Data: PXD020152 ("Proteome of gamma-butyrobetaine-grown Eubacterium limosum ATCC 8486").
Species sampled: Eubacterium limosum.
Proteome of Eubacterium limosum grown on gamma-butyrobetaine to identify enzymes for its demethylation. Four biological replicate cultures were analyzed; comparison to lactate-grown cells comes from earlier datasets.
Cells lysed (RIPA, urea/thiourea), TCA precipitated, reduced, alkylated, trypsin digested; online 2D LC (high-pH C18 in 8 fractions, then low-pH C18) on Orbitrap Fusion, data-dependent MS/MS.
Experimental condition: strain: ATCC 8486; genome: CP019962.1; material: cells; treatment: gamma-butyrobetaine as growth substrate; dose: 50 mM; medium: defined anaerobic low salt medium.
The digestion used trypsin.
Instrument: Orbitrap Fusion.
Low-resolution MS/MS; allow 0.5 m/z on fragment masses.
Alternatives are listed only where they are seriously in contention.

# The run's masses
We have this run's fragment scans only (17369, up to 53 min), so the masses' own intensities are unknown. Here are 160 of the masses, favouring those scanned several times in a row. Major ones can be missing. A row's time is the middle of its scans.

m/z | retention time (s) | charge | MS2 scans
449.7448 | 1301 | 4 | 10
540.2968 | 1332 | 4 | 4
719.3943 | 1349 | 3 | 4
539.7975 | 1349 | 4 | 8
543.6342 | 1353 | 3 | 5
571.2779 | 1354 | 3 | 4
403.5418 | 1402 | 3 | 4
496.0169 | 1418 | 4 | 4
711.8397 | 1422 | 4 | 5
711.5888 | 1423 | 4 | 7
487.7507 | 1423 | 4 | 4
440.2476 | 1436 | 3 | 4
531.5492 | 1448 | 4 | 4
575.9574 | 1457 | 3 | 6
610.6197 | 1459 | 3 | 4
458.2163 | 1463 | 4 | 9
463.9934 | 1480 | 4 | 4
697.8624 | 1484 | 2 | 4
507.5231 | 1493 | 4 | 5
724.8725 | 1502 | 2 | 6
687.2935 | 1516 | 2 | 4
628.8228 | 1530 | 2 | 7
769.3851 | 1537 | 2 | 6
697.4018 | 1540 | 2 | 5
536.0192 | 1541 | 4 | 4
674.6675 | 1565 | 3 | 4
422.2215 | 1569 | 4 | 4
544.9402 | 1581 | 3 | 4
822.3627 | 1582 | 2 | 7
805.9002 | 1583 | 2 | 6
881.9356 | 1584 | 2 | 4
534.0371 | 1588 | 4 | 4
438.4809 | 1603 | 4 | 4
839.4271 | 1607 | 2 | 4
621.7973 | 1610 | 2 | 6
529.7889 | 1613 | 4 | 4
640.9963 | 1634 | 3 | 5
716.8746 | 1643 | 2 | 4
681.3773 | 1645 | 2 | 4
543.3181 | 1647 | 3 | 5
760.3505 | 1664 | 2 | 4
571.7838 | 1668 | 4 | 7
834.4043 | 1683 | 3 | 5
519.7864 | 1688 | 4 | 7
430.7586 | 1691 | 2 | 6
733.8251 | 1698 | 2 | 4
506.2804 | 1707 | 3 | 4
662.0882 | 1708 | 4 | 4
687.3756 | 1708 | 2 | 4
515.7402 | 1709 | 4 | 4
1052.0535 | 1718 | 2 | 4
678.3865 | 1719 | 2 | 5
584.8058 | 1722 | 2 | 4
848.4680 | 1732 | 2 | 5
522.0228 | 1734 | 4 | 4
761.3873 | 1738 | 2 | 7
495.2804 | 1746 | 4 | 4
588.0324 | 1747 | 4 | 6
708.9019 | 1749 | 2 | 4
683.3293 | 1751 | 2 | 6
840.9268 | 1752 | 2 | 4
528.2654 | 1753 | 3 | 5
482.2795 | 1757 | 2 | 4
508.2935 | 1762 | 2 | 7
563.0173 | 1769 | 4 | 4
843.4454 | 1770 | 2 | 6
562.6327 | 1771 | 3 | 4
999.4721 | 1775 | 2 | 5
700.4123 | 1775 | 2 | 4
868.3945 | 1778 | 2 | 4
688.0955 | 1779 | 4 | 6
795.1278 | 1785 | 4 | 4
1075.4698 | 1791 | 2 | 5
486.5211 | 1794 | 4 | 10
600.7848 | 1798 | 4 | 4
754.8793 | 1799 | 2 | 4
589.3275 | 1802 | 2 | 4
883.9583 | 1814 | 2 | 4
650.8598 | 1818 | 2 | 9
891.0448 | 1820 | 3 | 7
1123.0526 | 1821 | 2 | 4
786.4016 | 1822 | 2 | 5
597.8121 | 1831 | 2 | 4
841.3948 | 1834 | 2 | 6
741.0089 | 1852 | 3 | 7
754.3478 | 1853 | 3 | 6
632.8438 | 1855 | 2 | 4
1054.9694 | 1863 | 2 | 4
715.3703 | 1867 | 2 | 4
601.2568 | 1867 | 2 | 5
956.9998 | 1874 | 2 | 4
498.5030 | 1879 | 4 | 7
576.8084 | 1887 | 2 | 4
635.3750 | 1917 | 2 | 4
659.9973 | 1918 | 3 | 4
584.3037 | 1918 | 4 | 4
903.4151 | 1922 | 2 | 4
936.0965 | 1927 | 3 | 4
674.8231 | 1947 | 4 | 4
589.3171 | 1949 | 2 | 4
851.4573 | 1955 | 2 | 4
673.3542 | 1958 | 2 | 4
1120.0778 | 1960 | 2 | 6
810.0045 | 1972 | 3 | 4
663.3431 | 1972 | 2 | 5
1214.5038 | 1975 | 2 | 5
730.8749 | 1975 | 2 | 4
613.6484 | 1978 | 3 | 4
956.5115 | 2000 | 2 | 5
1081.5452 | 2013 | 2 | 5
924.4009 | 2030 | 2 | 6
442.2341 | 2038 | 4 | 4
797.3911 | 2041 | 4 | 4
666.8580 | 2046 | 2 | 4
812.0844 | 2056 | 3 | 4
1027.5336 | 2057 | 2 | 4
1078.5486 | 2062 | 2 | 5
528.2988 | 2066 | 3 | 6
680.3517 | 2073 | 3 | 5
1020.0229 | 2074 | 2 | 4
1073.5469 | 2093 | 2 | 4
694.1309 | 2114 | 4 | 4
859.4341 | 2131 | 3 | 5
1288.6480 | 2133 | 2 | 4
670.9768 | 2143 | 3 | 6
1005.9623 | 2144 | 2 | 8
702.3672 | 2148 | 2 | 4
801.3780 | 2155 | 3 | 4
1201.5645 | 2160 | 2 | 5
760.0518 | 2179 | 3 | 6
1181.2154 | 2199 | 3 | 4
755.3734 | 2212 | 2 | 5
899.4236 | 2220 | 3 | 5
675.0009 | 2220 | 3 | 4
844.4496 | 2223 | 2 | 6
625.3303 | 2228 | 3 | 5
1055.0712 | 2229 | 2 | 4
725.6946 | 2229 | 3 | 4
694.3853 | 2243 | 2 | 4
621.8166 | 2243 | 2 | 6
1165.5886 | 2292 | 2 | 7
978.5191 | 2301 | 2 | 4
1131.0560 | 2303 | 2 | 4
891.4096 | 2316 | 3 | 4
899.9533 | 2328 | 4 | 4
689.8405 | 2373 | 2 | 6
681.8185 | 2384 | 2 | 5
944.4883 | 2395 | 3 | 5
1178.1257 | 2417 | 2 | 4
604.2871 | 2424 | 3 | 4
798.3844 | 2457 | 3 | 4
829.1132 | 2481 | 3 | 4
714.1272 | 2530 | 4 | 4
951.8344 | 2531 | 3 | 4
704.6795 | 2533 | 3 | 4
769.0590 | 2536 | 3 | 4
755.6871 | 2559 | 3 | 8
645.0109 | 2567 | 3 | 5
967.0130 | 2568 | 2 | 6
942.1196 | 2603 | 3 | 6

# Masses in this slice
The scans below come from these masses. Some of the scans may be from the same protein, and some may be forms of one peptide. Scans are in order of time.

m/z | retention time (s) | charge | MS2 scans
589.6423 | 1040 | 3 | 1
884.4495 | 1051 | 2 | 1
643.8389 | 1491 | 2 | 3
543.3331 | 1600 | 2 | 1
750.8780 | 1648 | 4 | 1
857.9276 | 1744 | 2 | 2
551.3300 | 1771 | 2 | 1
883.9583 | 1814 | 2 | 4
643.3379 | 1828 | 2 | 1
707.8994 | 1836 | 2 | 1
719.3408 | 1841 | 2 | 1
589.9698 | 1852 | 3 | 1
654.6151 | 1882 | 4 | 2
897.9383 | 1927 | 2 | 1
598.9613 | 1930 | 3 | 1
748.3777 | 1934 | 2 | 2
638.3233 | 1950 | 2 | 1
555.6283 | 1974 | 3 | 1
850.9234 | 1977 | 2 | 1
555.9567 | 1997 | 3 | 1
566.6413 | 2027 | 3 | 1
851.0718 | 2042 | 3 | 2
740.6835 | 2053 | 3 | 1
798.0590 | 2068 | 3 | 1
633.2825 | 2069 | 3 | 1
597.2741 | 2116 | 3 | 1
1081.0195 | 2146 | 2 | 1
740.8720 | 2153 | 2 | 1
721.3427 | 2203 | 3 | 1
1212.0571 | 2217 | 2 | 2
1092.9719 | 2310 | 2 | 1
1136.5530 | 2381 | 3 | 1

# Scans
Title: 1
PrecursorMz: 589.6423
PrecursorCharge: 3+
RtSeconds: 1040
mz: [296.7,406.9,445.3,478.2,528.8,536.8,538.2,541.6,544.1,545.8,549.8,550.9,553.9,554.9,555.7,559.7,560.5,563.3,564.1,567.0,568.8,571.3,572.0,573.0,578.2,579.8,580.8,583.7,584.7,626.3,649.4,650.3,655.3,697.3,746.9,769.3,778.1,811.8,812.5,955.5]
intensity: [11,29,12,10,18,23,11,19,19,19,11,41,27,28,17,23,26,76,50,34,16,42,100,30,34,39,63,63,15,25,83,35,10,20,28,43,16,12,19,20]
Matches:
  LVGDLQAGNSYGFAVQK (0.90)
Peak annotations: y(4) at 445.3, y(5) 2+ +F at 296.7, y(6) +G at 649.4, y(7) +Y at 812.5, y(7) 2+ at 406.9, y(11) 2+ at 571.3, y(15) 2+ at 778.1, b(6) at 626.3, b(10) at 955.5, b(10) 2+ at 478.2, b(11) 2+ +Y at 559.7, b(15) 2+ at 746.9, b(11)-H2O 2+ at 550.9, b(7) or b(14) 2+ at 697.3, precursor-H2O 3+ at 583.7, y(6) M+1 at 650.3

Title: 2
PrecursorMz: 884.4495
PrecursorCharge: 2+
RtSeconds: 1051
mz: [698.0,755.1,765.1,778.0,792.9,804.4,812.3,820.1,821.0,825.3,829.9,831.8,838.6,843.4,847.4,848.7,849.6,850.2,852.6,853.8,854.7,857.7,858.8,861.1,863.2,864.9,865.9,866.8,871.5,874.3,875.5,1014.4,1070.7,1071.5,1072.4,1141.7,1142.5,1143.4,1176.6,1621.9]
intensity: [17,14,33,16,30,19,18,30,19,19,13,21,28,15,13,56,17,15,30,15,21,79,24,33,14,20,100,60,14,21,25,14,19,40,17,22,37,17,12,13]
Matches:
  LVGDLQAGN(deam)SYGFAVQK (0.60)
Peak annotations: y(7) at 812.3, y(9) +N(deam)S at 1014.4, y(10) +G at 1071.5, y(11) +A at 1142.5, b(12) at 1176.6, b(16) at 1621.9, precursor-H2O 2+ at 875.5, y(10) M+1 at 1072.4, y(11) M+1 at 1143.4

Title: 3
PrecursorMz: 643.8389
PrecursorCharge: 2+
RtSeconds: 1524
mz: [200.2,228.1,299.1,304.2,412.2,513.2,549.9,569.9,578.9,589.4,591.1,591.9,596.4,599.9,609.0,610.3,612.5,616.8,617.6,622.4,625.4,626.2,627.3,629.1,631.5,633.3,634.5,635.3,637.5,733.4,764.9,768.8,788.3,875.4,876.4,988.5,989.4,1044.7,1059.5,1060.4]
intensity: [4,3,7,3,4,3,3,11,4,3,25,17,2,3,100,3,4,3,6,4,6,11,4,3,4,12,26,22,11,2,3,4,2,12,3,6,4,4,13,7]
Matches:
  NIAISNEQIER (0.99)
Peak annotations: y(2) +ER at 304.2, y(6) at 788.3, y(7) +S at 875.4, y(8) +I at 988.5, y(9) +A at 1059.5, b(2) +NI at 228.1, b(3) +A at 299.1, b(4) +I at 412.2, b(6)-NH3 at 596.4, a(2) at 200.2, y(7) M+1 at 876.4, y(8) M+1 at 989.4, y(9) M+1 at 1060.4

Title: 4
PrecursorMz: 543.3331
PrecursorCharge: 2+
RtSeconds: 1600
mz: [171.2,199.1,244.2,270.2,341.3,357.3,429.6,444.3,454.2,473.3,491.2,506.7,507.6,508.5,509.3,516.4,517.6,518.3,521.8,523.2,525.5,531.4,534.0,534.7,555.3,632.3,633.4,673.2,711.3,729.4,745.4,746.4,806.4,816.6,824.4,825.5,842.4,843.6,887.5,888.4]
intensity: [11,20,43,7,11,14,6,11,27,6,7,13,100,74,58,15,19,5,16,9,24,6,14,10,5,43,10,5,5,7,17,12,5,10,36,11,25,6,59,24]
Matches:
  VVAAISTSIPK (0.99)
Peak annotations: y(2) +PK at 244.2, y(3) +I at 357.3, y(4) +S at 444.3, y(6) +ST at 632.3, y(7) +I at 745.4, y(8) +A at 816.6, y(9) +A at 887.5, b(2) +VV at 199.1, b(3) +A at 270.2, b(4) +A at 341.3, b(5) +I at 454.2, b(8) +STS at 729.4, b(9) +I at 842.4, b(6)-H2O at 523.2, b(8)-H2O at 711.3, b(9)-H2O at 824.4, a(2) at 171.2, y(6) M+1 at 633.4, b(9)-H2O M+1 at 825.5, y(9) M+1 at 888.4

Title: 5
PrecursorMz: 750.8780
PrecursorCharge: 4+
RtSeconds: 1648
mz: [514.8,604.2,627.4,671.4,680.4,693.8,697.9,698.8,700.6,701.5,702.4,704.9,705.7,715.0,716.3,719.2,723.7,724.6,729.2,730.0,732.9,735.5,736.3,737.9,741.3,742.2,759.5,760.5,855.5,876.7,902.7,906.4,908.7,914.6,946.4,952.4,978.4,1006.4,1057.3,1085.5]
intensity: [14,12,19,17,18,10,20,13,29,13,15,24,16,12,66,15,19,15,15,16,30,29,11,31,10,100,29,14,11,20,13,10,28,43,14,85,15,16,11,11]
Matches:
  IAHAIHC(cam)KPEELYFTSGGTEGNNTIIK (0.99)
Peak annotations: y(6) at 702.4, y(7) +G at 759.5, b(12) 2+ at 700.6, b(14) 2+ +YF at 855.5, b(18) 2+ at 1006.4, b(19) 2+ +T at 1057.3, b(25) 3+ at 914.6, b(26) 3+ +I at 952.4, y(11)-H2O at 1085.5, y(7) M+1 at 760.5

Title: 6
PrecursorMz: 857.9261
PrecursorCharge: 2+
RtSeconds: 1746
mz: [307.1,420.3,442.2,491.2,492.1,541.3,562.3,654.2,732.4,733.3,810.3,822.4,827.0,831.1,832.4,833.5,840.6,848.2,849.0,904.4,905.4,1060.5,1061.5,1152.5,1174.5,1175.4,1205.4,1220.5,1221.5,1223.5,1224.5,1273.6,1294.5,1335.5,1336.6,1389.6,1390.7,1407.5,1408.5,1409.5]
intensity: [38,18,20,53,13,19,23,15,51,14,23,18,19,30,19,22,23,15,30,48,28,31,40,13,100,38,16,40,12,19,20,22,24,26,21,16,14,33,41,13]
Matches:
  VNEVVPTEQNIADMR (0.90)
Peak annotations: y(10) at 1174.5, y(11) +V at 1273.6, b(4) at 442.2, b(5) +V at 541.3, b(11) at 1223.5, precursor-H2O 2+ at 849.0, y(10) M+1 at 1175.4

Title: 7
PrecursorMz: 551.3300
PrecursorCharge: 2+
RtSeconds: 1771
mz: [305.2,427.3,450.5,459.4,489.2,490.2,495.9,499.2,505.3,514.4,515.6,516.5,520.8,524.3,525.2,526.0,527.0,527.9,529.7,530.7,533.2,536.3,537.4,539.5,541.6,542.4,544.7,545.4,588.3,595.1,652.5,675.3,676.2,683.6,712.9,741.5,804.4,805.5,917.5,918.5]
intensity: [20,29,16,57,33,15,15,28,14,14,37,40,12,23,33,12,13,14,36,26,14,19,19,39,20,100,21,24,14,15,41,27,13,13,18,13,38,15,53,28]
Matches:
  ALLESVALGTK (0.99)
Peak annotations: y(3) +GTK at 305.2, y(5) +AL at 489.2, y(6) +V at 588.3, y(7) +S at 675.3, y(8) +E at 804.4, y(9) +L at 917.5, y(9) 2+ at 459.4, b(4) at 427.3, b(5) +S at 514.4, precursor-H2O 2+ at 542.4, y(7) M+1 at 676.2, y(8) M+1 at 805.5, y(9) M+1 at 918.5

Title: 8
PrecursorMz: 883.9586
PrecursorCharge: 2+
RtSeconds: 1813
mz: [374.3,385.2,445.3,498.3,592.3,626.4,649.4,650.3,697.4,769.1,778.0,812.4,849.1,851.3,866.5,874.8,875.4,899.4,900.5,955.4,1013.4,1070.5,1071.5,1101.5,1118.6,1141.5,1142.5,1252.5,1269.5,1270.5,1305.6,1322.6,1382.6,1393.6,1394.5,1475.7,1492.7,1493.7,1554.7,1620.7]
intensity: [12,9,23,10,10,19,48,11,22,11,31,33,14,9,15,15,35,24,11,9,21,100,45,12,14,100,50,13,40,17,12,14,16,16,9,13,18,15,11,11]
The same neutral mass as scan 1, at another charge, but 13 min later. Shared peaks include scan 1's b(6), b(10), y(4), y(6), y(7) and y(15) 2+.
Matches:
  LVGDLQAGNSYGFAVQK (0.99)
Peak annotations: y(3) +VQK at 374.3, y(4) +A at 445.3, y(5) +F at 592.3, y(6) +G at 649.4, y(7) +Y at 812.4, y(8) +S at 899.4, y(9) +N at 1013.4, y(10) +G at 1070.5, y(11) +A at 1141.5, y(12) +Q at 1269.5, y(13) +L at 1382.6, y(15) +GD at 1554.7, y(15) 2+ at 778.0, b(4) at 385.2, b(5) +L at 498.3, b(6) +Q at 626.4, b(7) +A at 697.4, b(10) +GNS at 955.4, b(11) +Y at 1118.6, b(13) +GF at 1322.6, b(14) +A at 1393.6, b(15) +V at 1492.7, b(16) +Q at 1620.7, y(12)-NH3 at 1252.5, b(9)-NH3 at 851.3, b(11)-NH3 at 1101.5, b(13)-NH3 at 1305.6, b(15)-NH3 at 1475.7, precursor-H2O 2+ at 875.4, y(6) M+1 at 650.3, y(8) M+1 at 900.5, y(10) M+1 at 1071.5, y(11) M+1 at 1142.5, y(12) M+1 at 1270.5, b(14) M+1 at 1394.5, b(15) M+1 at 1493.7

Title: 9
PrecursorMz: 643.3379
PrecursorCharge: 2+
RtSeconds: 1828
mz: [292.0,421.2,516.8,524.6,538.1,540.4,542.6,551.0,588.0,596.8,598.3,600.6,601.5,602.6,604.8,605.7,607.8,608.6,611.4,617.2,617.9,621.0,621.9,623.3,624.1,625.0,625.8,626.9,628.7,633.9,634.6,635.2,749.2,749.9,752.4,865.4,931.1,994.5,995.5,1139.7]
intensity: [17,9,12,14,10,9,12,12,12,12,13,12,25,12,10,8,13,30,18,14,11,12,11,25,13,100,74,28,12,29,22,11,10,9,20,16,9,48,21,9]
Matches:
  YQEILDTYIK (0.99)
Peak annotations: y(6) at 752.4, y(7) +I at 865.4, y(8) +E at 994.5, b(2) +YQ at 292.0, b(3) +E at 421.2, b(9) at 1139.7, precursor-H2O 2+ at 634.6, y(8) M+1 at 995.5

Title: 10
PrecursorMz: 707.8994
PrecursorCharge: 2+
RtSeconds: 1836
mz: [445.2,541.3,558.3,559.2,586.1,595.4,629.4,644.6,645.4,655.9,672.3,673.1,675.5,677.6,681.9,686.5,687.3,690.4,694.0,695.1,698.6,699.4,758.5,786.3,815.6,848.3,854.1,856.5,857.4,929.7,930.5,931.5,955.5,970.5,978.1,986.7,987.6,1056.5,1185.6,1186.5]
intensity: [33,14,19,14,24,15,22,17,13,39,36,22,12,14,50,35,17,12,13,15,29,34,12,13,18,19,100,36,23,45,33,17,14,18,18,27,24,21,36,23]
Matches:
  TQETVNLAILQGK (0.99)
Peak annotations: y(4) at 445.2, y(5) +I at 558.3, y(6) +A at 629.4, y(8) +NL at 856.5, y(9) +V at 955.5, y(10) +T at 1056.5, y(11) +E at 1185.6, b(5) at 559.2, b(7) +NL at 786.3, b(8) +A at 857.4, b(9) +I at 970.5, y(5)-NH3 or b(5)-H2O at 541.3, y(11) M+1 at 1186.5

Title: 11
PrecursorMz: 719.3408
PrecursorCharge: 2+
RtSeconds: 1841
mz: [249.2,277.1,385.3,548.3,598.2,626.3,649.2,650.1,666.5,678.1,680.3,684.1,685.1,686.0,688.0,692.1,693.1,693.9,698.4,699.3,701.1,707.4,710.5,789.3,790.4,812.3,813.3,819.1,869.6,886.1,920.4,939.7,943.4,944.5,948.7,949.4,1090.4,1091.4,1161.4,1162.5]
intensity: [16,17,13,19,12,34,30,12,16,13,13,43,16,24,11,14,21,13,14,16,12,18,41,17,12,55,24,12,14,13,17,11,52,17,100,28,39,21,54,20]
Matches:
  LYAFMYTTQDGK (0.99)
Peak annotations: y(5) at 548.3, y(6) +T at 649.2, y(7) +Y at 812.3, y(8) +M at 943.4, y(9) +F at 1090.4, y(10) +A at 1161.4, b(2) +LY at 277.1, b(5) +AFM at 626.3, b(6) +Y at 789.3, a(2) at 249.2, a(5) at 598.2, precursor-H2O 2+ at 710.5, y(6) M+1 at 650.1, y(7) M+1 at 813.3, y(8) M+1 at 944.5, y(9) M+1 at 1091.4, y(10) M+1 at 1162.5

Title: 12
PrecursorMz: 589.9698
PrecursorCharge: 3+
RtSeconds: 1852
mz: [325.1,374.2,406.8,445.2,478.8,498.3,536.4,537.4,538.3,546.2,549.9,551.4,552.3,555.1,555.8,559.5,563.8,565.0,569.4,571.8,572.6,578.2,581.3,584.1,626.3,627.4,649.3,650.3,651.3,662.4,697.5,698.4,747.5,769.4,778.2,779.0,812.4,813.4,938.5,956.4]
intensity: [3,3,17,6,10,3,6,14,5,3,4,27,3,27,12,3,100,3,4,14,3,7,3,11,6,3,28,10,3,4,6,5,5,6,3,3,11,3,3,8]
Relative to scan 1, this peptide measures about 0.98 Da heavier. The peaks in common include scan 1's b(6), y(4), y(6), y(7), y(7) 2+ and y(15) 2+.
Matches:
  LVGDLQAGN(deam)SYGFAVQK (0.85)
  LVGDLQ(deam)AGNSYGFAVQK (0.05)
The site of the modification is ambiguous.
Peak annotations (best match): y(3) +VQK at 374.2, y(4) +A at 445.2, y(6) +GF at 649.3, y(6) 2+ at 325.1, y(7) +Y at 812.4, y(7) 2+ at 406.8, y(10) 2+ +GN(deam)S at 536.4, y(11) 2+ +A at 571.8, y(15) 2+ at 778.2, b(5) at 498.3, b(6) +Q at 626.3, b(7) +A at 697.5, b(10) +GN(deam)S at 956.4, b(10) 2+ at 478.8, b(13) 2+ +YGF at 662.4, b(11)-H2O 2+ at 551.4, precursor-H2O 3+ at 584.1, y(6) M+1 at 650.3, y(7) M+1 at 813.4

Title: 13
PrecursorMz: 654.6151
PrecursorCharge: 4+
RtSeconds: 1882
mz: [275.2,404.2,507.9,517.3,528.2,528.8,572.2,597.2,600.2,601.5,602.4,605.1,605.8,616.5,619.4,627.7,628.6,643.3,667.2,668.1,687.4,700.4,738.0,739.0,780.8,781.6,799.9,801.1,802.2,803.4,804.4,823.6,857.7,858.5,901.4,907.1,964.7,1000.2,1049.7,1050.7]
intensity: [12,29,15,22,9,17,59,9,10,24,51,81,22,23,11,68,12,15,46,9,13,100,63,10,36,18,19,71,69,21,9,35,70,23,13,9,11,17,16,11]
Matches:
  IVGIHGSPRPQGNSTVLVDAVLEGAK with an M+1 precursor (0.99)
Peak annotations: y(3) +GAK at 275.2, y(4) +E at 404.2, y(5) +L at 517.3, y(6) +V at 616.5, y(7) +A at 687.4, y(9) +VD at 901.4, b(17) 2+ at 857.7, b(18) 2+ +V at 907.1, b(18) 3+ at 605.1, b(19) 2+ +D at 964.7, b(20) 2+ +A at 1000.2, b(20) 3+ at 667.2, b(21) 2+ +V at 1049.7, b(22) 3+ +L at 738.0, b(23) 3+ +E at 780.8, b(24) 3+ +G at 799.9, b(25) 3+ +A at 823.6, b(10) 2+ or y(10) 2+ at 507.9, b(17) 3+ or b(11) 2+ at 572.2, y(16) 2+ or b(16) 2+ at 801.1

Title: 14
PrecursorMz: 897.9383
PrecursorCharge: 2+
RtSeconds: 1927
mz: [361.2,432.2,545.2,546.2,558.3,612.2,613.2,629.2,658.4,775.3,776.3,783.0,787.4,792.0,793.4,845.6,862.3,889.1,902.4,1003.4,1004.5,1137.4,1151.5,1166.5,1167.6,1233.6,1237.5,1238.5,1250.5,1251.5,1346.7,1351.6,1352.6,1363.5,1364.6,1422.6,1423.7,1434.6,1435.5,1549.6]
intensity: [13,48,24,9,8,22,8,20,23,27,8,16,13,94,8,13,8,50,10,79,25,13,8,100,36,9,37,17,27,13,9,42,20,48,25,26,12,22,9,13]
Matches:
  IVC(cam)ANAYTDELIADAR (0.99)
Peak annotations: y(3) +DAR at 361.2, y(4) +A at 432.2, y(5) +I at 545.2, y(6) +L at 658.4, y(7) +E at 787.4, y(8) +D at 902.4, y(9) +T at 1003.4, y(10) +Y at 1166.5, y(11) +A at 1237.5, y(12) +N at 1351.6, y(13) +A at 1422.6, y(14) 2+ +C(cam) at 792.0, b(5) at 558.3, b(6) +A at 629.2, b(10) at 1137.4, b(11) +L at 1250.5, b(12) +I at 1363.5, b(13) +A at 1434.6, b(14) +D at 1549.6, y(14)-H2O 2+ at 783.0, b(6)-NH3 at 612.2, b(7)-NH3 at 775.3, b(12)-NH3 at 1346.7, precursor-H2O 2+ at 889.1, y(5) M+1 at 546.2, b(6)-NH3 M+1 at 613.2, b(7)-NH3 M+1 at 776.3, y(9) M+1 at 1004.5, y(10) M+1 at 1167.6, y(11) M+1 at 1238.5, b(11) M+1 at 1251.5, y(12) M+1 at 1352.6, b(12) M+1 at 1364.6, y(13) M+1 at 1423.7, b(13) M+1 at 1435.5

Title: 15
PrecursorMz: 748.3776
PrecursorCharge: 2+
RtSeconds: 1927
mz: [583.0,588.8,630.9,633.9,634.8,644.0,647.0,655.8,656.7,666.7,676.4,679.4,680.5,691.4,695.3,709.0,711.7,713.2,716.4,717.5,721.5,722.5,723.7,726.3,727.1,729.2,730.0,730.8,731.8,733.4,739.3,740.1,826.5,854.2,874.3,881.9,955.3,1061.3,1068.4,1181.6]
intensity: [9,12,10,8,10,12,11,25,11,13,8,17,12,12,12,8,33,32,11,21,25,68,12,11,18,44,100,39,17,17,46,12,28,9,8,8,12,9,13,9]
Matches:
  NAELLEM(ox)FNTGLK (0.99)
Peak annotations: y(6) at 679.4, y(7) +M(ox) at 826.5, y(8) +E at 955.3, y(9) +L at 1068.4, y(10) +L at 1181.6, y(11) 2+ +E at 655.8, y(12) 2+ +A at 691.4, b(9)-NH3 at 1061.3, precursor-H2O 2+ at 739.3

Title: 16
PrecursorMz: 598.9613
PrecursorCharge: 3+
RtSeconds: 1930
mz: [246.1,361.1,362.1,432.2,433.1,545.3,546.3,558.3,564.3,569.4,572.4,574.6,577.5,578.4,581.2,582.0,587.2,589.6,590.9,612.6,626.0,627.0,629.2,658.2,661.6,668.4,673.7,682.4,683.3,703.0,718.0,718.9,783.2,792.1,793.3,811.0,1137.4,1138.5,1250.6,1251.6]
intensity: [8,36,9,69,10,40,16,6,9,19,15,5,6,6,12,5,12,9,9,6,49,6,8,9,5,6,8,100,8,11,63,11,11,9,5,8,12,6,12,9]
The same neutral mass as scan 14, at another charge and at about the same time. Shared peaks include scan 14's b(6), b(10), b(11), y(3), y(4), y(5), y(6) and y(14) 2+.
Matches:
  IVC(cam)ANAYTDELIADAR (0.99)
Peak annotations: y(2) +AR at 246.1, y(3) +D at 361.1, y(4) +A at 432.2, y(5) +I at 545.3, y(6) +L at 658.2, y(14) 2+ at 792.1, b(5) at 558.3, b(6) +A at 629.2, b(10) at 1137.4, b(10) 2+ at 569.4, b(11) +L at 1250.6, b(11) 2+ at 626.0, b(12) 2+ +I at 682.4, b(13) 2+ +A at 718.0, b(15) 2+ +DA at 811.0, y(13)-H2O 2+ at 703.0, y(3) M+1 at 362.1, y(4) M+1 at 433.1, y(5) M+1 at 546.3, b(10) M+1 at 1138.5, b(11) M+1 at 1251.6

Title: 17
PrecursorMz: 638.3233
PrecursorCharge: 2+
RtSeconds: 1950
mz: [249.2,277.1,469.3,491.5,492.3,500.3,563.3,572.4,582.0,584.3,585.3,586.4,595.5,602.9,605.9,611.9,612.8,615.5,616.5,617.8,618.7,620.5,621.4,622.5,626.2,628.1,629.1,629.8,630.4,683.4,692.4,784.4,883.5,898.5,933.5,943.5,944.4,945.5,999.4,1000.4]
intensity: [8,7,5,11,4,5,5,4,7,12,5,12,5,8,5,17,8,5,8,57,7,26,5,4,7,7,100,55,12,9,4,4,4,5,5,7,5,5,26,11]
Matches:
  LYTNTVDFFR (0.99)
Peak annotations: y(3) +FFR at 469.3, y(4) +D at 584.3, y(5) +V at 683.4, y(6) +T at 784.4, y(7) +N at 898.5, y(8) +T at 999.4, y(8) 2+ at 500.3, y(9) 2+ +Y at 582.0, b(2) +LY at 277.1, b(6) at 692.4, y(8)-H2O 2+ at 491.5, a(2) at 249.2, precursor-H2O 2+ at 629.1, y(4) M+1 at 585.3, y(8) M+1 at 1000.4

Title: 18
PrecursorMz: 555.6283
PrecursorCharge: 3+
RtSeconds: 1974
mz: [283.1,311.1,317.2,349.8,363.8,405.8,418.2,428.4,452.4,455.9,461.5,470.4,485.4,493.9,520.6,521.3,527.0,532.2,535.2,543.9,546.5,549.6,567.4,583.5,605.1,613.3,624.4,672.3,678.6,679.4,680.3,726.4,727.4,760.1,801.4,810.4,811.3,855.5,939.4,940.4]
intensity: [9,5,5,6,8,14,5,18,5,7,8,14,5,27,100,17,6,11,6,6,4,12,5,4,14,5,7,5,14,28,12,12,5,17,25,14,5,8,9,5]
Matches:
  GKNAELLEMFNTGLK (0.99)
Peak annotations: y(3) +GLK at 317.2, y(4) +T at 418.2, y(5) +N at 532.2, y(6) +F at 679.4, y(7) +M at 810.4, y(7) 2+ at 405.8, y(8) +E at 939.4, y(8) 2+ at 470.4, y(9) 2+ +L at 527.0, y(10) 2+ +L at 583.5, b(6) at 613.3, b(7) +L at 726.4, b(7) 2+ at 363.8, b(8) +E at 855.5, b(8) 2+ at 428.4, b(9) 2+ +M at 493.9, b(10) 2+ +F at 567.4, b(11) 2+ +N at 624.4, b(14) 2+ +TGL at 760.1, b(3)-NH3 at 283.1, precursor-H2O 3+ at 549.6, y(6) M+1 at 680.3, b(7) M+1 at 727.4, y(7) M+1 at 811.3, y(8) M+1 at 940.4

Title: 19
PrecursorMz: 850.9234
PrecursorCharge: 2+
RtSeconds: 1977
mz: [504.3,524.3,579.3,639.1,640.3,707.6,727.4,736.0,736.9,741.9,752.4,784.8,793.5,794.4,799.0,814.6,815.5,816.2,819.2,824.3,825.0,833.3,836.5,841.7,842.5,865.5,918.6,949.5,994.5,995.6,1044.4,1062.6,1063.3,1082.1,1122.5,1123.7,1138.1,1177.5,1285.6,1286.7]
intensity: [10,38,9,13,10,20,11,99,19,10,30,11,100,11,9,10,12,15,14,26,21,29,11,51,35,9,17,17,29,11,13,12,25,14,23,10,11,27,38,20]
Relative to scan 9, this peptide measures about 415.17 Da heavier. Shared peaks include that scan's y(6), y(7) and y(8). Shifted by that mass: scan 9's b(3) to 836.5 (b(7) here).
Matches:
  DN(deam)GKYQEILDTYIK (0.98)
Peak annotations: y(4) at 524.3, y(5) +D at 639.1, y(6) +L at 752.4, y(7) +I at 865.5, y(8) +E at 994.5, y(9) +Q at 1122.5, y(10) +Y at 1285.6, y(11) 2+ +K at 707.6, y(12) 2+ +G at 736.0, y(13) 2+ +N(deam) at 793.5, b(5) at 579.3, b(7) +QE at 836.5, b(8) +I at 949.5, b(9) +L at 1062.6, b(10) +D at 1177.5, b(9)-H2O at 1044.4, precursor-H2O 2+ at 841.7, y(8) M+1 at 995.6, y(10) M+1 at 1286.7

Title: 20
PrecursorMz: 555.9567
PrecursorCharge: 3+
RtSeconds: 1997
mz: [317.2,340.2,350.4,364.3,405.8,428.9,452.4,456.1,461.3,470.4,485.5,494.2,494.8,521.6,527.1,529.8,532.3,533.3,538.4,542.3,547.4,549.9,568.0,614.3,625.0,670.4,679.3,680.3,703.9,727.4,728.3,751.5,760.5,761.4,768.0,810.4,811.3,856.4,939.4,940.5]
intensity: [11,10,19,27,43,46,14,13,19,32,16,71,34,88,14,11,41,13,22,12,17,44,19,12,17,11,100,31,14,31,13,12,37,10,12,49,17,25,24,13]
Relative to scan 18, the neutral mass is about 0.99 Da heavier. Recurring here: that scan's y(3), y(5), y(6), y(7), y(7) 2+, y(8), y(8) 2+ and y(9) 2+.
Matches:
  GKN(deam)AELLEMFNTGLK (0.90)
Peak annotations: y(3) +GLK at 317.2, y(5) +NT at 532.3, y(6) +F at 679.3, y(6) 2+ at 340.2, y(7) +M at 810.4, y(7) 2+ at 405.8, y(8) +E at 939.4, y(8) 2+ at 470.4, y(9) 2+ +L at 527.1, b(6) at 614.3, b(7) +L at 727.4, b(7) 2+ at 364.3, b(8) +E at 856.4, b(8) 2+ at 428.9, b(9) 2+ +M at 494.2, b(10) 2+ +F at 568.0, b(11) 2+ +N at 625.0, b(13) 2+ +TG at 703.9, b(14) 2+ +L at 760.5, y(8)-H2O 2+ at 461.3, b(14)-H2O 2+ at 751.5, precursor-H2O 3+ at 549.9, y(5) M+1 at 533.3, y(6) M+1 at 680.3, b(7) M+1 at 728.3, y(7) M+1 at 811.3, y(8) M+1 at 940.5

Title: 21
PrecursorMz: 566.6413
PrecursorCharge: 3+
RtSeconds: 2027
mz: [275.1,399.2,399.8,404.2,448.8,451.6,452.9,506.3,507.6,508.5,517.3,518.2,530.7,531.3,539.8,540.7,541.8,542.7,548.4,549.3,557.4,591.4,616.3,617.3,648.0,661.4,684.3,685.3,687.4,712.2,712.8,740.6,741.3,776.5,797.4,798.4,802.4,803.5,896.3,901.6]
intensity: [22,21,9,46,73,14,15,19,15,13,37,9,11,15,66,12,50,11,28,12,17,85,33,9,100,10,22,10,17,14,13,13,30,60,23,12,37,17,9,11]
Matches:
  PQGNSTVLVDAVLEGAK (0.99)
Peak annotations: y(3) +GAK at 275.1, y(4) +E at 404.2, y(5) +L at 517.3, y(6) +V at 616.3, y(7) +A at 687.4, y(8) +D at 802.4, y(9) +V at 901.6, y(10) 2+ +L at 507.6, y(11) 2+ +V at 557.4, b(7) at 684.3, b(8) +L at 797.4, b(8) 2+ at 399.2, b(9) +V at 896.3, b(9) 2+ at 448.8, b(10) 2+ +D at 506.3, b(11) 2+ +A at 541.8, b(12) 2+ +V at 591.4, b(13) 2+ +L at 648.0, b(14) 2+ +E at 712.8, b(15) 2+ +G at 741.3, b(16) 2+ +A at 776.5, y(5) M+1 at 518.2, y(6) M+1 at 617.3, b(7) M+1 at 685.3, b(8) M+1 at 798.4, y(8) M+1 at 803.5

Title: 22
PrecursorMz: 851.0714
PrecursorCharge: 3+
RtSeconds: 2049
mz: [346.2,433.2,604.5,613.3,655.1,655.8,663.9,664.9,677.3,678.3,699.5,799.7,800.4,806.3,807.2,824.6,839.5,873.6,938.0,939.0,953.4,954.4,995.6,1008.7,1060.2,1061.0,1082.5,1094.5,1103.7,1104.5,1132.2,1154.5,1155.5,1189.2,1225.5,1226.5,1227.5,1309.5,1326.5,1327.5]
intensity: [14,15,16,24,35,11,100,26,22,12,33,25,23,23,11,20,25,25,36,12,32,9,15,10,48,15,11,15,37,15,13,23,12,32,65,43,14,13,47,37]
Matches:
  KYIIATDTTFAPFEFEDESGNR (0.99)
Peak annotations: y(3) +GNR at 346.2, y(4) +S at 433.2, y(6) +DE at 677.3, y(7) +E at 806.3, y(8) +F at 953.4, y(9) +E at 1082.5, y(11) +PF at 1326.5, y(11) 2+ at 663.9, y(12) 2+ +A at 699.5, b(10) at 1154.5, b(11) +A at 1225.5, b(11) 2+ at 613.3, b(14) 2+ +PFE at 800.4, b(15) 2+ +F at 873.6, b(16) 2+ +E at 938.0, b(17) 2+ +D at 995.6, b(18) 2+ +E at 1060.2, b(19) 2+ +S at 1103.7, b(20) 2+ +G at 1132.2, b(21) 2+ +N at 1189.2, y(11)-NH3 at 1309.5, b(11)-H2O 2+ at 604.5, b(19)-H2O 2+ at 1094.5, y(6) M+1 at 678.3, y(7) M+1 at 807.2, y(8) M+1 at 954.4, b(10) M+1 at 1155.5, b(11) M+1 at 1226.5, y(11) M+1 at 1327.5

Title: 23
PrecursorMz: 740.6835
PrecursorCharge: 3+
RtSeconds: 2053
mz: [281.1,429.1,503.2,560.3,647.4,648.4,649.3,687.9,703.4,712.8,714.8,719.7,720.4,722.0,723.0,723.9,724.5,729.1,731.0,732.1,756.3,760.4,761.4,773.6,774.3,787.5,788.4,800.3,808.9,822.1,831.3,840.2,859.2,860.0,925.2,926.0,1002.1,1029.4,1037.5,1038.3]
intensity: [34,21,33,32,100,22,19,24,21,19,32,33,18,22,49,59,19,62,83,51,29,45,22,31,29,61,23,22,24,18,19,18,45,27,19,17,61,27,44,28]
Matches:
  EMLETAVEEAGDNAISDNLAK (0.90)
Peak annotations: y(5) at 560.3, y(6) +S at 647.4, y(7) +I at 760.4, y(14) 2+ at 723.9, y(15) 2+ +V at 773.6, y(16) 2+ +A at 808.9, y(17) 2+ +T at 859.2, b(4) at 503.2, b(7) +TAV at 774.3, b(14) 2+ at 731.0, b(15) 2+ +I at 787.5, b(19) 2+ at 1002.1, b(20) 2+ +A at 1037.5, b(7)-H2O at 756.3, b(14)-H2O 2+ at 722.0, b(16)-H2O 2+ at 822.1, b(16) 2+ or y(8) at 831.3, y(6) M+1 at 648.4, y(7) M+1 at 761.4

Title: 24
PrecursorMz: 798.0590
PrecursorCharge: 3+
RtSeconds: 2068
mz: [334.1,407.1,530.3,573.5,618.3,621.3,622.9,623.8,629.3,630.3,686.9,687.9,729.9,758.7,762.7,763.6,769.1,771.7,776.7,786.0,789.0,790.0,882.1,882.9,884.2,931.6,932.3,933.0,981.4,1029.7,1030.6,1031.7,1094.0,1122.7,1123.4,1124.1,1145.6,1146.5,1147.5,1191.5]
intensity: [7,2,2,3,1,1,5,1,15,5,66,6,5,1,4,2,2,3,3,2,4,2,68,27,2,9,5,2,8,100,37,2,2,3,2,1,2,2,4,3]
Matches:
  FGEPVVPEYEVPYHIDIMEK with an M+1 precursor (0.99)
Peak annotations: y(3) +MEK at 407.1, y(9) at 1145.6, y(9) 2+ at 573.5, y(10) 2+ +V at 622.9, y(14) 2+ at 882.1, y(15) 2+ +V at 931.6, y(17) 2+ +PV at 1029.7, y(17) 3+ at 686.9, y(18) 3+ +E at 729.9, y(19) 2+ +G at 1122.7, b(3) +FGE at 334.1, b(5) +PV at 530.3, b(6) +V at 629.3, b(10) at 1147.5, b(6) M+1 at 630.3, y(9) M+1 at 1146.5

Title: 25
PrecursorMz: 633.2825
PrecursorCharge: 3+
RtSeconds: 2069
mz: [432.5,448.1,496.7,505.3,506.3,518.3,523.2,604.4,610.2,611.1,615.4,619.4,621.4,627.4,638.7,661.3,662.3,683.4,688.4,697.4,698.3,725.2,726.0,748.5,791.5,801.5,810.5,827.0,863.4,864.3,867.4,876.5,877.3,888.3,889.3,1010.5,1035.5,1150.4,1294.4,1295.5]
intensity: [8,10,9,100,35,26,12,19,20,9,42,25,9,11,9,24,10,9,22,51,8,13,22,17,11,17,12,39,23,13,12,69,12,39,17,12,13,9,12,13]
Matches:
  YDFSDPYFDSGVGMAVK (0.99)
Peak annotations: y(4) at 448.1, y(5) +G at 505.3, y(6) +V at 604.4, y(7) +G at 661.3, y(8) +S at 748.5, y(9) +D at 863.4, y(9) 2+ at 432.5, y(10) +F at 1010.5, y(15) 2+ at 810.5, b(6) at 725.2, b(7) +Y at 888.3, b(8) +F at 1035.5, b(8) 2+ at 518.3, b(9) +D at 1150.4, b(10) 2+ +S at 619.4, b(11) +G at 1294.4, b(12) 2+ +V at 697.4, b(13) 2+ +G at 726.0, b(14) 2+ +M at 791.5, b(15) 2+ +A at 827.0, b(16) 2+ +V at 876.5, y(10)-H2O 2+ at 496.7, y(15)-H2O 2+ at 801.5, b(11)-H2O 2+ at 638.7, b(12)-H2O 2+ at 688.4, b(16)-H2O 2+ at 867.4, b(5)-H2O or b(10)-H2O 2+ at 610.2, y(5) M+1 at 506.3, y(7) M+1 at 662.3, y(9) M+1 at 864.3, b(7) M+1 at 889.3

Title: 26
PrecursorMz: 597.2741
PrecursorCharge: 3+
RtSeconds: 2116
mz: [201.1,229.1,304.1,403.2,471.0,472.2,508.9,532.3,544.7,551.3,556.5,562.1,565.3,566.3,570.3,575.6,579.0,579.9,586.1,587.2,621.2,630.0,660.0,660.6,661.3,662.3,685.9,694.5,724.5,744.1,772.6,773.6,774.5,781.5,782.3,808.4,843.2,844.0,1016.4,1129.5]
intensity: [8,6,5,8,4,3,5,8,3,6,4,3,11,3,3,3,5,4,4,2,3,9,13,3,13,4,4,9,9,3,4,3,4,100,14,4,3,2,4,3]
Matches:
  DINEFHEMLEEVER (0.99)
Peak annotations: y(2) +ER at 304.1, y(3) +V at 403.2, y(4) +E at 532.3, y(5) +E at 661.3, y(6) +L at 774.5, y(10) 2+ at 660.0, y(11) 2+ +E at 724.5, y(12) 2+ +N at 781.5, b(2) +DI at 229.1, b(4) +NE at 472.2, b(8) at 1016.4, b(9) +L at 1129.5, b(9) 2+ at 565.3, b(10) 2+ +E at 630.0, b(11) 2+ +E at 694.5, b(12) 2+ +V at 744.1, b(13) 2+ +E at 808.4, a(2) at 201.1, y(5) M+1 at 662.3

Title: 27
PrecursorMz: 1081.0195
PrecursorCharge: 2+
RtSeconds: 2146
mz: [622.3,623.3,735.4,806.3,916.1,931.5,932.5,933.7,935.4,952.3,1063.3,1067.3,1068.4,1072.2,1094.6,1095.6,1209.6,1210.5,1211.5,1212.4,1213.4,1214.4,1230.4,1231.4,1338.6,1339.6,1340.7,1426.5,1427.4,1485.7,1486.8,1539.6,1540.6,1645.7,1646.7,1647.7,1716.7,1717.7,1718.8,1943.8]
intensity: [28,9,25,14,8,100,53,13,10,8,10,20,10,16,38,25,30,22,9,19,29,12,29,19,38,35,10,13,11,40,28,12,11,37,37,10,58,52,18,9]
Matches:
  SGNSVAC(cam)FEDYPVLGYAIAK (0.99)
Peak annotations: y(6) at 622.3, y(7) +L at 735.4, y(9) +PV at 931.5, y(10) +Y at 1094.6, y(11) +D at 1209.6, y(12) +E at 1338.6, y(13) +F at 1485.7, y(14) +C(cam) at 1645.7, y(15) +A at 1716.7, b(9) at 952.3, b(10) +D at 1067.3, b(11) +Y at 1230.4, b(13) +PV at 1426.5, b(14) +L at 1539.6, b(18) at 1943.8, b(8)-NH3 at 806.3, b(9)-NH3 at 935.4, b(11)-H2O at 1212.4, b(11)-NH3 at 1213.4, precursor-H2O 2+ at 1072.2, y(6) M+1 at 623.3, y(9) M+1 at 932.5, b(10) M+1 at 1068.4, y(10) M+1 at 1095.6, y(11) M+1 at 1210.5, b(11)-NH3 M+1 at 1214.4, b(11) M+1 at 1231.4, y(12) M+1 at 1339.6, b(13) M+1 at 1427.4, y(13) M+1 at 1486.8, b(14) M+1 at 1540.6, y(14) M+1 at 1646.7, y(15) M+1 at 1717.7

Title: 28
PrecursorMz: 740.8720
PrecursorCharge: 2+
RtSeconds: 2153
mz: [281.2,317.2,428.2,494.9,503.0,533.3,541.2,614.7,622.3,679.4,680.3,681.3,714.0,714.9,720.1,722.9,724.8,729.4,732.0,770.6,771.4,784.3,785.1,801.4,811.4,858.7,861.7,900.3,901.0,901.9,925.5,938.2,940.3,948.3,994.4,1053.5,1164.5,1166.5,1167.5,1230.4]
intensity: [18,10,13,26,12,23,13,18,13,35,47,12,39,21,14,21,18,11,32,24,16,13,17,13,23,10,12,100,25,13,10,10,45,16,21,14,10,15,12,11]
Compared with scan 15, this peptide measures about 15.01 Da lighter. Shifted by that mass: scan 15's y(7) to 811.4, y(8) to 940.3, y(9) to 1053.5, y(10) to 1166.5.
Matches:
  NAELLEMFN(deam)TGLK (0.95)
Peak annotations: y(3) +GLK at 317.2, y(5) +N(deam)T at 533.3, y(6) +F at 680.3, y(7) +M at 811.4, y(8) +E at 940.3, y(9) +L at 1053.5, y(10) +L at 1166.5, b(4) at 428.2, b(5) +L at 541.2, b(7) +EM at 801.4, b(8) +F at 948.3, b(10) +N(deam)T at 1164.5, b(7)-NH3 at 784.3, precursor-H2O 2+ at 732.0, y(6) M+1 at 681.3, y(10) M+1 at 1167.5

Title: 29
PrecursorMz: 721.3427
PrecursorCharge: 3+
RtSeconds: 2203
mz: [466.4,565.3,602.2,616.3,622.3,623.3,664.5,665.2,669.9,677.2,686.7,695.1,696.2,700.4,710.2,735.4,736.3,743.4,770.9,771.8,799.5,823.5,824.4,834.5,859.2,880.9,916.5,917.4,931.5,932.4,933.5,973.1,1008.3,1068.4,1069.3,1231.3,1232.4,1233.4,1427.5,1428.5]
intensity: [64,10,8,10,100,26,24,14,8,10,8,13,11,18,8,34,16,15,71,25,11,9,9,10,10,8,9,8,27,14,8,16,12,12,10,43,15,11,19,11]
Compared with scan 27, this peptide measures about 0.98 Da heavier. Shared peaks include scan 27's y(6), y(7) and y(9).
Matches:
  SGN(deam)SVAC(cam)FEDYPVLGYAIAK (0.90)
Peak annotations: y(5) at 565.3, y(6) +G at 622.3, y(7) +L at 735.4, y(8) +V at 834.5, y(9) +P at 931.5, y(9) 2+ at 466.4, y(12) 2+ +EDY at 669.9, y(13) 2+ +F at 743.4, y(14) 2+ +C(cam) at 823.5, y(15) 2+ +A at 859.2, b(7) at 677.2, b(8) +F at 824.4, b(10) +ED at 1068.4, b(11) +Y at 1231.3, b(11) 2+ at 616.3, b(12) 2+ +P at 665.2, b(13) +V at 1427.5, b(14) 2+ +L at 770.9, b(15) 2+ +G at 799.5, b(16) 2+ +Y at 880.9, b(17) 2+ +A at 916.5, b(18) 2+ +I at 973.1, b(19) 2+ +A at 1008.3, y(6) M+1 at 623.3, y(7) M+1 at 736.3, y(9) M+1 at 932.4, b(10) M+1 at 1069.3, b(11) M+1 at 1232.4, b(13) M+1 at 1428.5

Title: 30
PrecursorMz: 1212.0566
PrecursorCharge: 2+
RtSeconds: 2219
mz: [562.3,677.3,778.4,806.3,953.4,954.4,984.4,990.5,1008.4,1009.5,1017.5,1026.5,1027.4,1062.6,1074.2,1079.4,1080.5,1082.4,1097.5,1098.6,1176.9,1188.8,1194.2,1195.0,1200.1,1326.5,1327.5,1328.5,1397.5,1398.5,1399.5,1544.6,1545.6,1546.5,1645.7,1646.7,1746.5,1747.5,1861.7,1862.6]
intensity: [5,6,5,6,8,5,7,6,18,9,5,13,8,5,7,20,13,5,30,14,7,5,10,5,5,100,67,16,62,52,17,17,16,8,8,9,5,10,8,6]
Against scan 22, this peptide measures about 128.09 Da lighter. Shared peaks include scan 22's y(7), y(8), y(9) and y(11). Moved by the same mass: scan 22's b(10) to 1026.5 (b(9) here), b(11) to 1097.5 (b(10) here).
Matches:
  YIIATDTTFAPFEFEDESGNR (0.99)
Peak annotations: y(7) at 806.3, y(8) +F at 953.4, y(9) +E at 1082.4, y(11) +PF at 1326.5, y(12) +A at 1397.5, y(13) +F at 1544.6, y(14) +T at 1645.7, y(18) 2+ at 1017.5, y(19) 2+ +I at 1074.2, b(5) at 562.3, b(7) +DT at 778.4, b(9) +TF at 1026.5, b(10) +A at 1097.5, b(9)-H2O at 1008.4, b(10)-H2O at 1079.4, y(8) M+1 at 954.4, b(9)-H2O M+1 at 1009.5, b(9) M+1 at 1027.4, b(10)-H2O M+1 at 1080.5, b(10) M+1 at 1098.6, y(11) M+1 at 1327.5, y(12) M+1 at 1398.5, y(13) M+1 at 1545.6, y(14) M+1 at 1646.7

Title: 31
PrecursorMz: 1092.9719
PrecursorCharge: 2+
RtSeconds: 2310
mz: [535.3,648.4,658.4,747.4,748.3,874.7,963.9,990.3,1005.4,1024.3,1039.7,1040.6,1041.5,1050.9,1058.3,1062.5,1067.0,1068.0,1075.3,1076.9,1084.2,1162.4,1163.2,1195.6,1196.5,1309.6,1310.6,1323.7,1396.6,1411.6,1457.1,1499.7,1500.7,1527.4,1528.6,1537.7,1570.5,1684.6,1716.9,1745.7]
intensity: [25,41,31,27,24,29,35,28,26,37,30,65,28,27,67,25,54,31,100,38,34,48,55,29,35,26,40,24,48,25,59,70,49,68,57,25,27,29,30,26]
Matches:
  SDVVTGVMSFSEMENMMYK (0.90)
Peak annotations: y(8) at 1075.3, y(9) +S at 1162.4, y(10) +F at 1309.6, y(11) +S at 1396.6, y(12) +M at 1527.4, b(7) at 658.4, b(14) at 1499.7, b(10)-H2O at 1005.4, precursor-H2O 2+ at 1084.2, b(14) M+1 at 1500.7, y(12) M+1 at 1528.6

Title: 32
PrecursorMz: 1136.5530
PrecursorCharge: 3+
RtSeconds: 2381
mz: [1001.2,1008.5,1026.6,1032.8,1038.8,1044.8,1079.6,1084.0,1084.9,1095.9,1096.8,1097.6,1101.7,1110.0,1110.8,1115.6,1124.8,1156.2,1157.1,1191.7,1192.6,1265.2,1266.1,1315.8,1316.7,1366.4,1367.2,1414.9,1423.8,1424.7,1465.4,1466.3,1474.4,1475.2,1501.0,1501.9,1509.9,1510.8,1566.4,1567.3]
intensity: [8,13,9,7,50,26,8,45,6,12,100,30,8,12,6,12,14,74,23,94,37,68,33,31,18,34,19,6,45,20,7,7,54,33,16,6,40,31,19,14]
Compared with scan 30, this peptide measures about 984.54 Da heavier. The peaks in common include scan 30's b(9). Shifted by that mass, divided by the ion's charge: scan 30's y(18) 2+ to 1509.9 (y(27) 2+ here), y(19) 2+ to 1566.4 (y(28) 2+ here).
Matches:
  YIIATDTTFAPFEFEDESGNRVGIDMDLLK (0.90)
Peak annotations: y(20) 2+ at 1156.2, y(21) 2+ +A at 1191.7, y(22) 2+ +F at 1265.2, y(23) 2+ +T at 1315.8, y(24) 2+ +T at 1366.4, y(25) 2+ +D at 1423.8, y(26) 2+ +T at 1474.4, y(27) 2+ +A at 1509.9, y(28) 2+ +I at 1566.4, y(28) 3+ at 1044.8, b(9) at 1026.6, b(20) 2+ at 1124.8, y(25)-H2O 2+ at 1414.9, y(26)-H2O 2+ at 1465.4, b(9)-H2O at 1008.5, b(10)-H2O at 1079.6

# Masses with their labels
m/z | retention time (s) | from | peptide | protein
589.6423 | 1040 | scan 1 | LVGDLQAGNSYGFAVQK | Glutamine ABC transporter substrate-binding protein (A0AAC9QTI4)
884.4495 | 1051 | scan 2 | LVGDLQAGN(deam)SYGFAVQK (uncertain) | Glutamine ABC transporter substrate-binding protein (A0AAC9QTI4), if the peptide is right
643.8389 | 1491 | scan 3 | NIAISNEQIER | glnA
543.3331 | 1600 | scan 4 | VVAAISTSIPK | IclR family transcriptional regulator (A0ABT5UVG9)
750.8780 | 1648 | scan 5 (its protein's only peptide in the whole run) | IAHAIHC(cam)KPEELYFTSGGTEGNNTIIK | cysteine desulfurase (A0ABT5UPT0) (rests on one peptide)
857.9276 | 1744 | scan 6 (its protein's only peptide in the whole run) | VNEVVPTEQNIADMR | ABC transporter permease subunit (A0ABT5ULS7) (rests on one peptide)
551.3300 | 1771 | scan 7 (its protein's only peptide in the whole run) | ALLESVALGTK | FGGY-family carbohydrate kinase (A0ABT5UTU9) (rests on one peptide)
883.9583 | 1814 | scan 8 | LVGDLQAGNSYGFAVQK | Glutamine ABC transporter substrate-binding protein (A0AAC9QTI4)
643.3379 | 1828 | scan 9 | YQEILDTYIK | Glutamine ABC transporter substrate-binding protein (A0AAC9QTI4)
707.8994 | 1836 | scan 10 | TQETVNLAILQGK | IclR family transcriptional regulator (A0ABT5UVG9)
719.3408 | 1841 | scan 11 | LYAFMYTTQDGK | Flavodoxin family protein (A0AAC9QYE1)
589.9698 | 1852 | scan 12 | LVGDLQAGN(deam)SYGFAVQK (site uncertain) | Glutamine ABC transporter substrate-binding protein (A0AAC9QTI4)
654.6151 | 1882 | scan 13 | IVGIHGSPRPQGNSTVLVDAVLEGAK with an M+1 precursor | Flavodoxin family protein (A0AAC9QYE1)
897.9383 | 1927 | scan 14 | IVC(cam)ANAYTDELIADAR | Flavodoxin family protein (A0AAC9QYE1)
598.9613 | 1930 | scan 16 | IVC(cam)ANAYTDELIADAR | Flavodoxin family protein (A0AAC9QYE1)
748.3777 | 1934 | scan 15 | NAELLEM(ox)FNTGLK | Glutamine ABC transporter substrate-binding protein (A0AAC9QTI4)
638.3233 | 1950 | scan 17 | LYTNTVDFFR | serS
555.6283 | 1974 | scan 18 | GKNAELLEMFNTGLK | Glutamine ABC transporter substrate-binding protein (A0AAC9QTI4)
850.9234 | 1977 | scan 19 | DN(deam)GKYQEILDTYIK | Glutamine ABC transporter substrate-binding protein (A0AAC9QTI4)
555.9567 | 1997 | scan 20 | GKN(deam)AELLEMFNTGLK | Glutamine ABC transporter substrate-binding protein (A0AAC9QTI4)
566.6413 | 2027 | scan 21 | PQGNSTVLVDAVLEGAK | Flavodoxin family protein (A0AAC9QYE1)
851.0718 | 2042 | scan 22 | KYIIATDTTFAPFEFEDESGNR | Glutamine ABC transporter substrate-binding protein (A0AAC9QTI4)
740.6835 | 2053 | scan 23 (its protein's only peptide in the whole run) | EMLETAVEEAGDNAISDNLAK | ABC transporter substrate-binding protein (A0AAC9W4Z1) (rests on one peptide)
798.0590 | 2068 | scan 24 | FGEPVVPEYEVPYHIDIMEK with an M+1 precursor | serS
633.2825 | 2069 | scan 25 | YDFSDPYFDSGVGMAVK | Glutamine ABC transporter substrate-binding protein (A0AAC9QTI4)
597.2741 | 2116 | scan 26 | DINEFHEMLEEVER | IclR family transcriptional regulator (A0ABT5UVG9)
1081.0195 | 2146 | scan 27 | SGNSVAC(cam)FEDYPVLGYAIAK | Glutamine ABC transporter substrate-binding protein (A0AAC9QTI4)
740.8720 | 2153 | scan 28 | NAELLEMFN(deam)TGLK | Glutamine ABC transporter substrate-binding protein (A0AAC9QTI4)
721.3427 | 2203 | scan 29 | SGN(deam)SVAC(cam)FEDYPVLGYAIAK | Glutamine ABC transporter substrate-binding protein (A0AAC9QTI4)
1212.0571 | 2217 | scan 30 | YIIATDTTFAPFEFEDESGNR | Glutamine ABC transporter substrate-binding protein (A0AAC9QTI4)
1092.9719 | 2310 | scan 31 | SDVVTGVMSFSEMENMMYK | serS
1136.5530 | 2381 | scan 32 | YIIATDTTFAPFEFEDESGNRVGIDMDLLK | Glutamine ABC transporter substrate-binding protein (A0AAC9QTI4)

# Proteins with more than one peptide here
- Scans 1, 8, 9, 12, 15, 18, 19, 20, 22, 25, 27, 28, 29, 30 and 32: 10 peptides of Glutamine ABC transporter substrate-binding protein (B2M23_07330, A0AAC9QTI4). These scans cover residues 37-67, 113-129, 184-203, 209-240 and 244-257 of its 259 residues. Scan 2 may belong here too.
- Scans 4, 10 and 26: 3 peptides of IclR family transcriptional regulator (PTZ04_16430, A0ABT5UVG9). These scans cover residues 116-128, 185-198 and 226-236 of its 279 residues.
- Scans 11, 13, 14, 16 and 21: 4 peptides of Flavodoxin family protein (B2M23_14270, A0AAC9QYE1). These scans cover residues 3-28, 102-113 and 160-175 of its 183 residues.
- Scans 17, 24 and 31: 3 peptides of Serine--tRNA ligase (serS, A0AAC9QUM4). These scans cover residues 131-150, 205-223 and 305-314 of its 426 residues.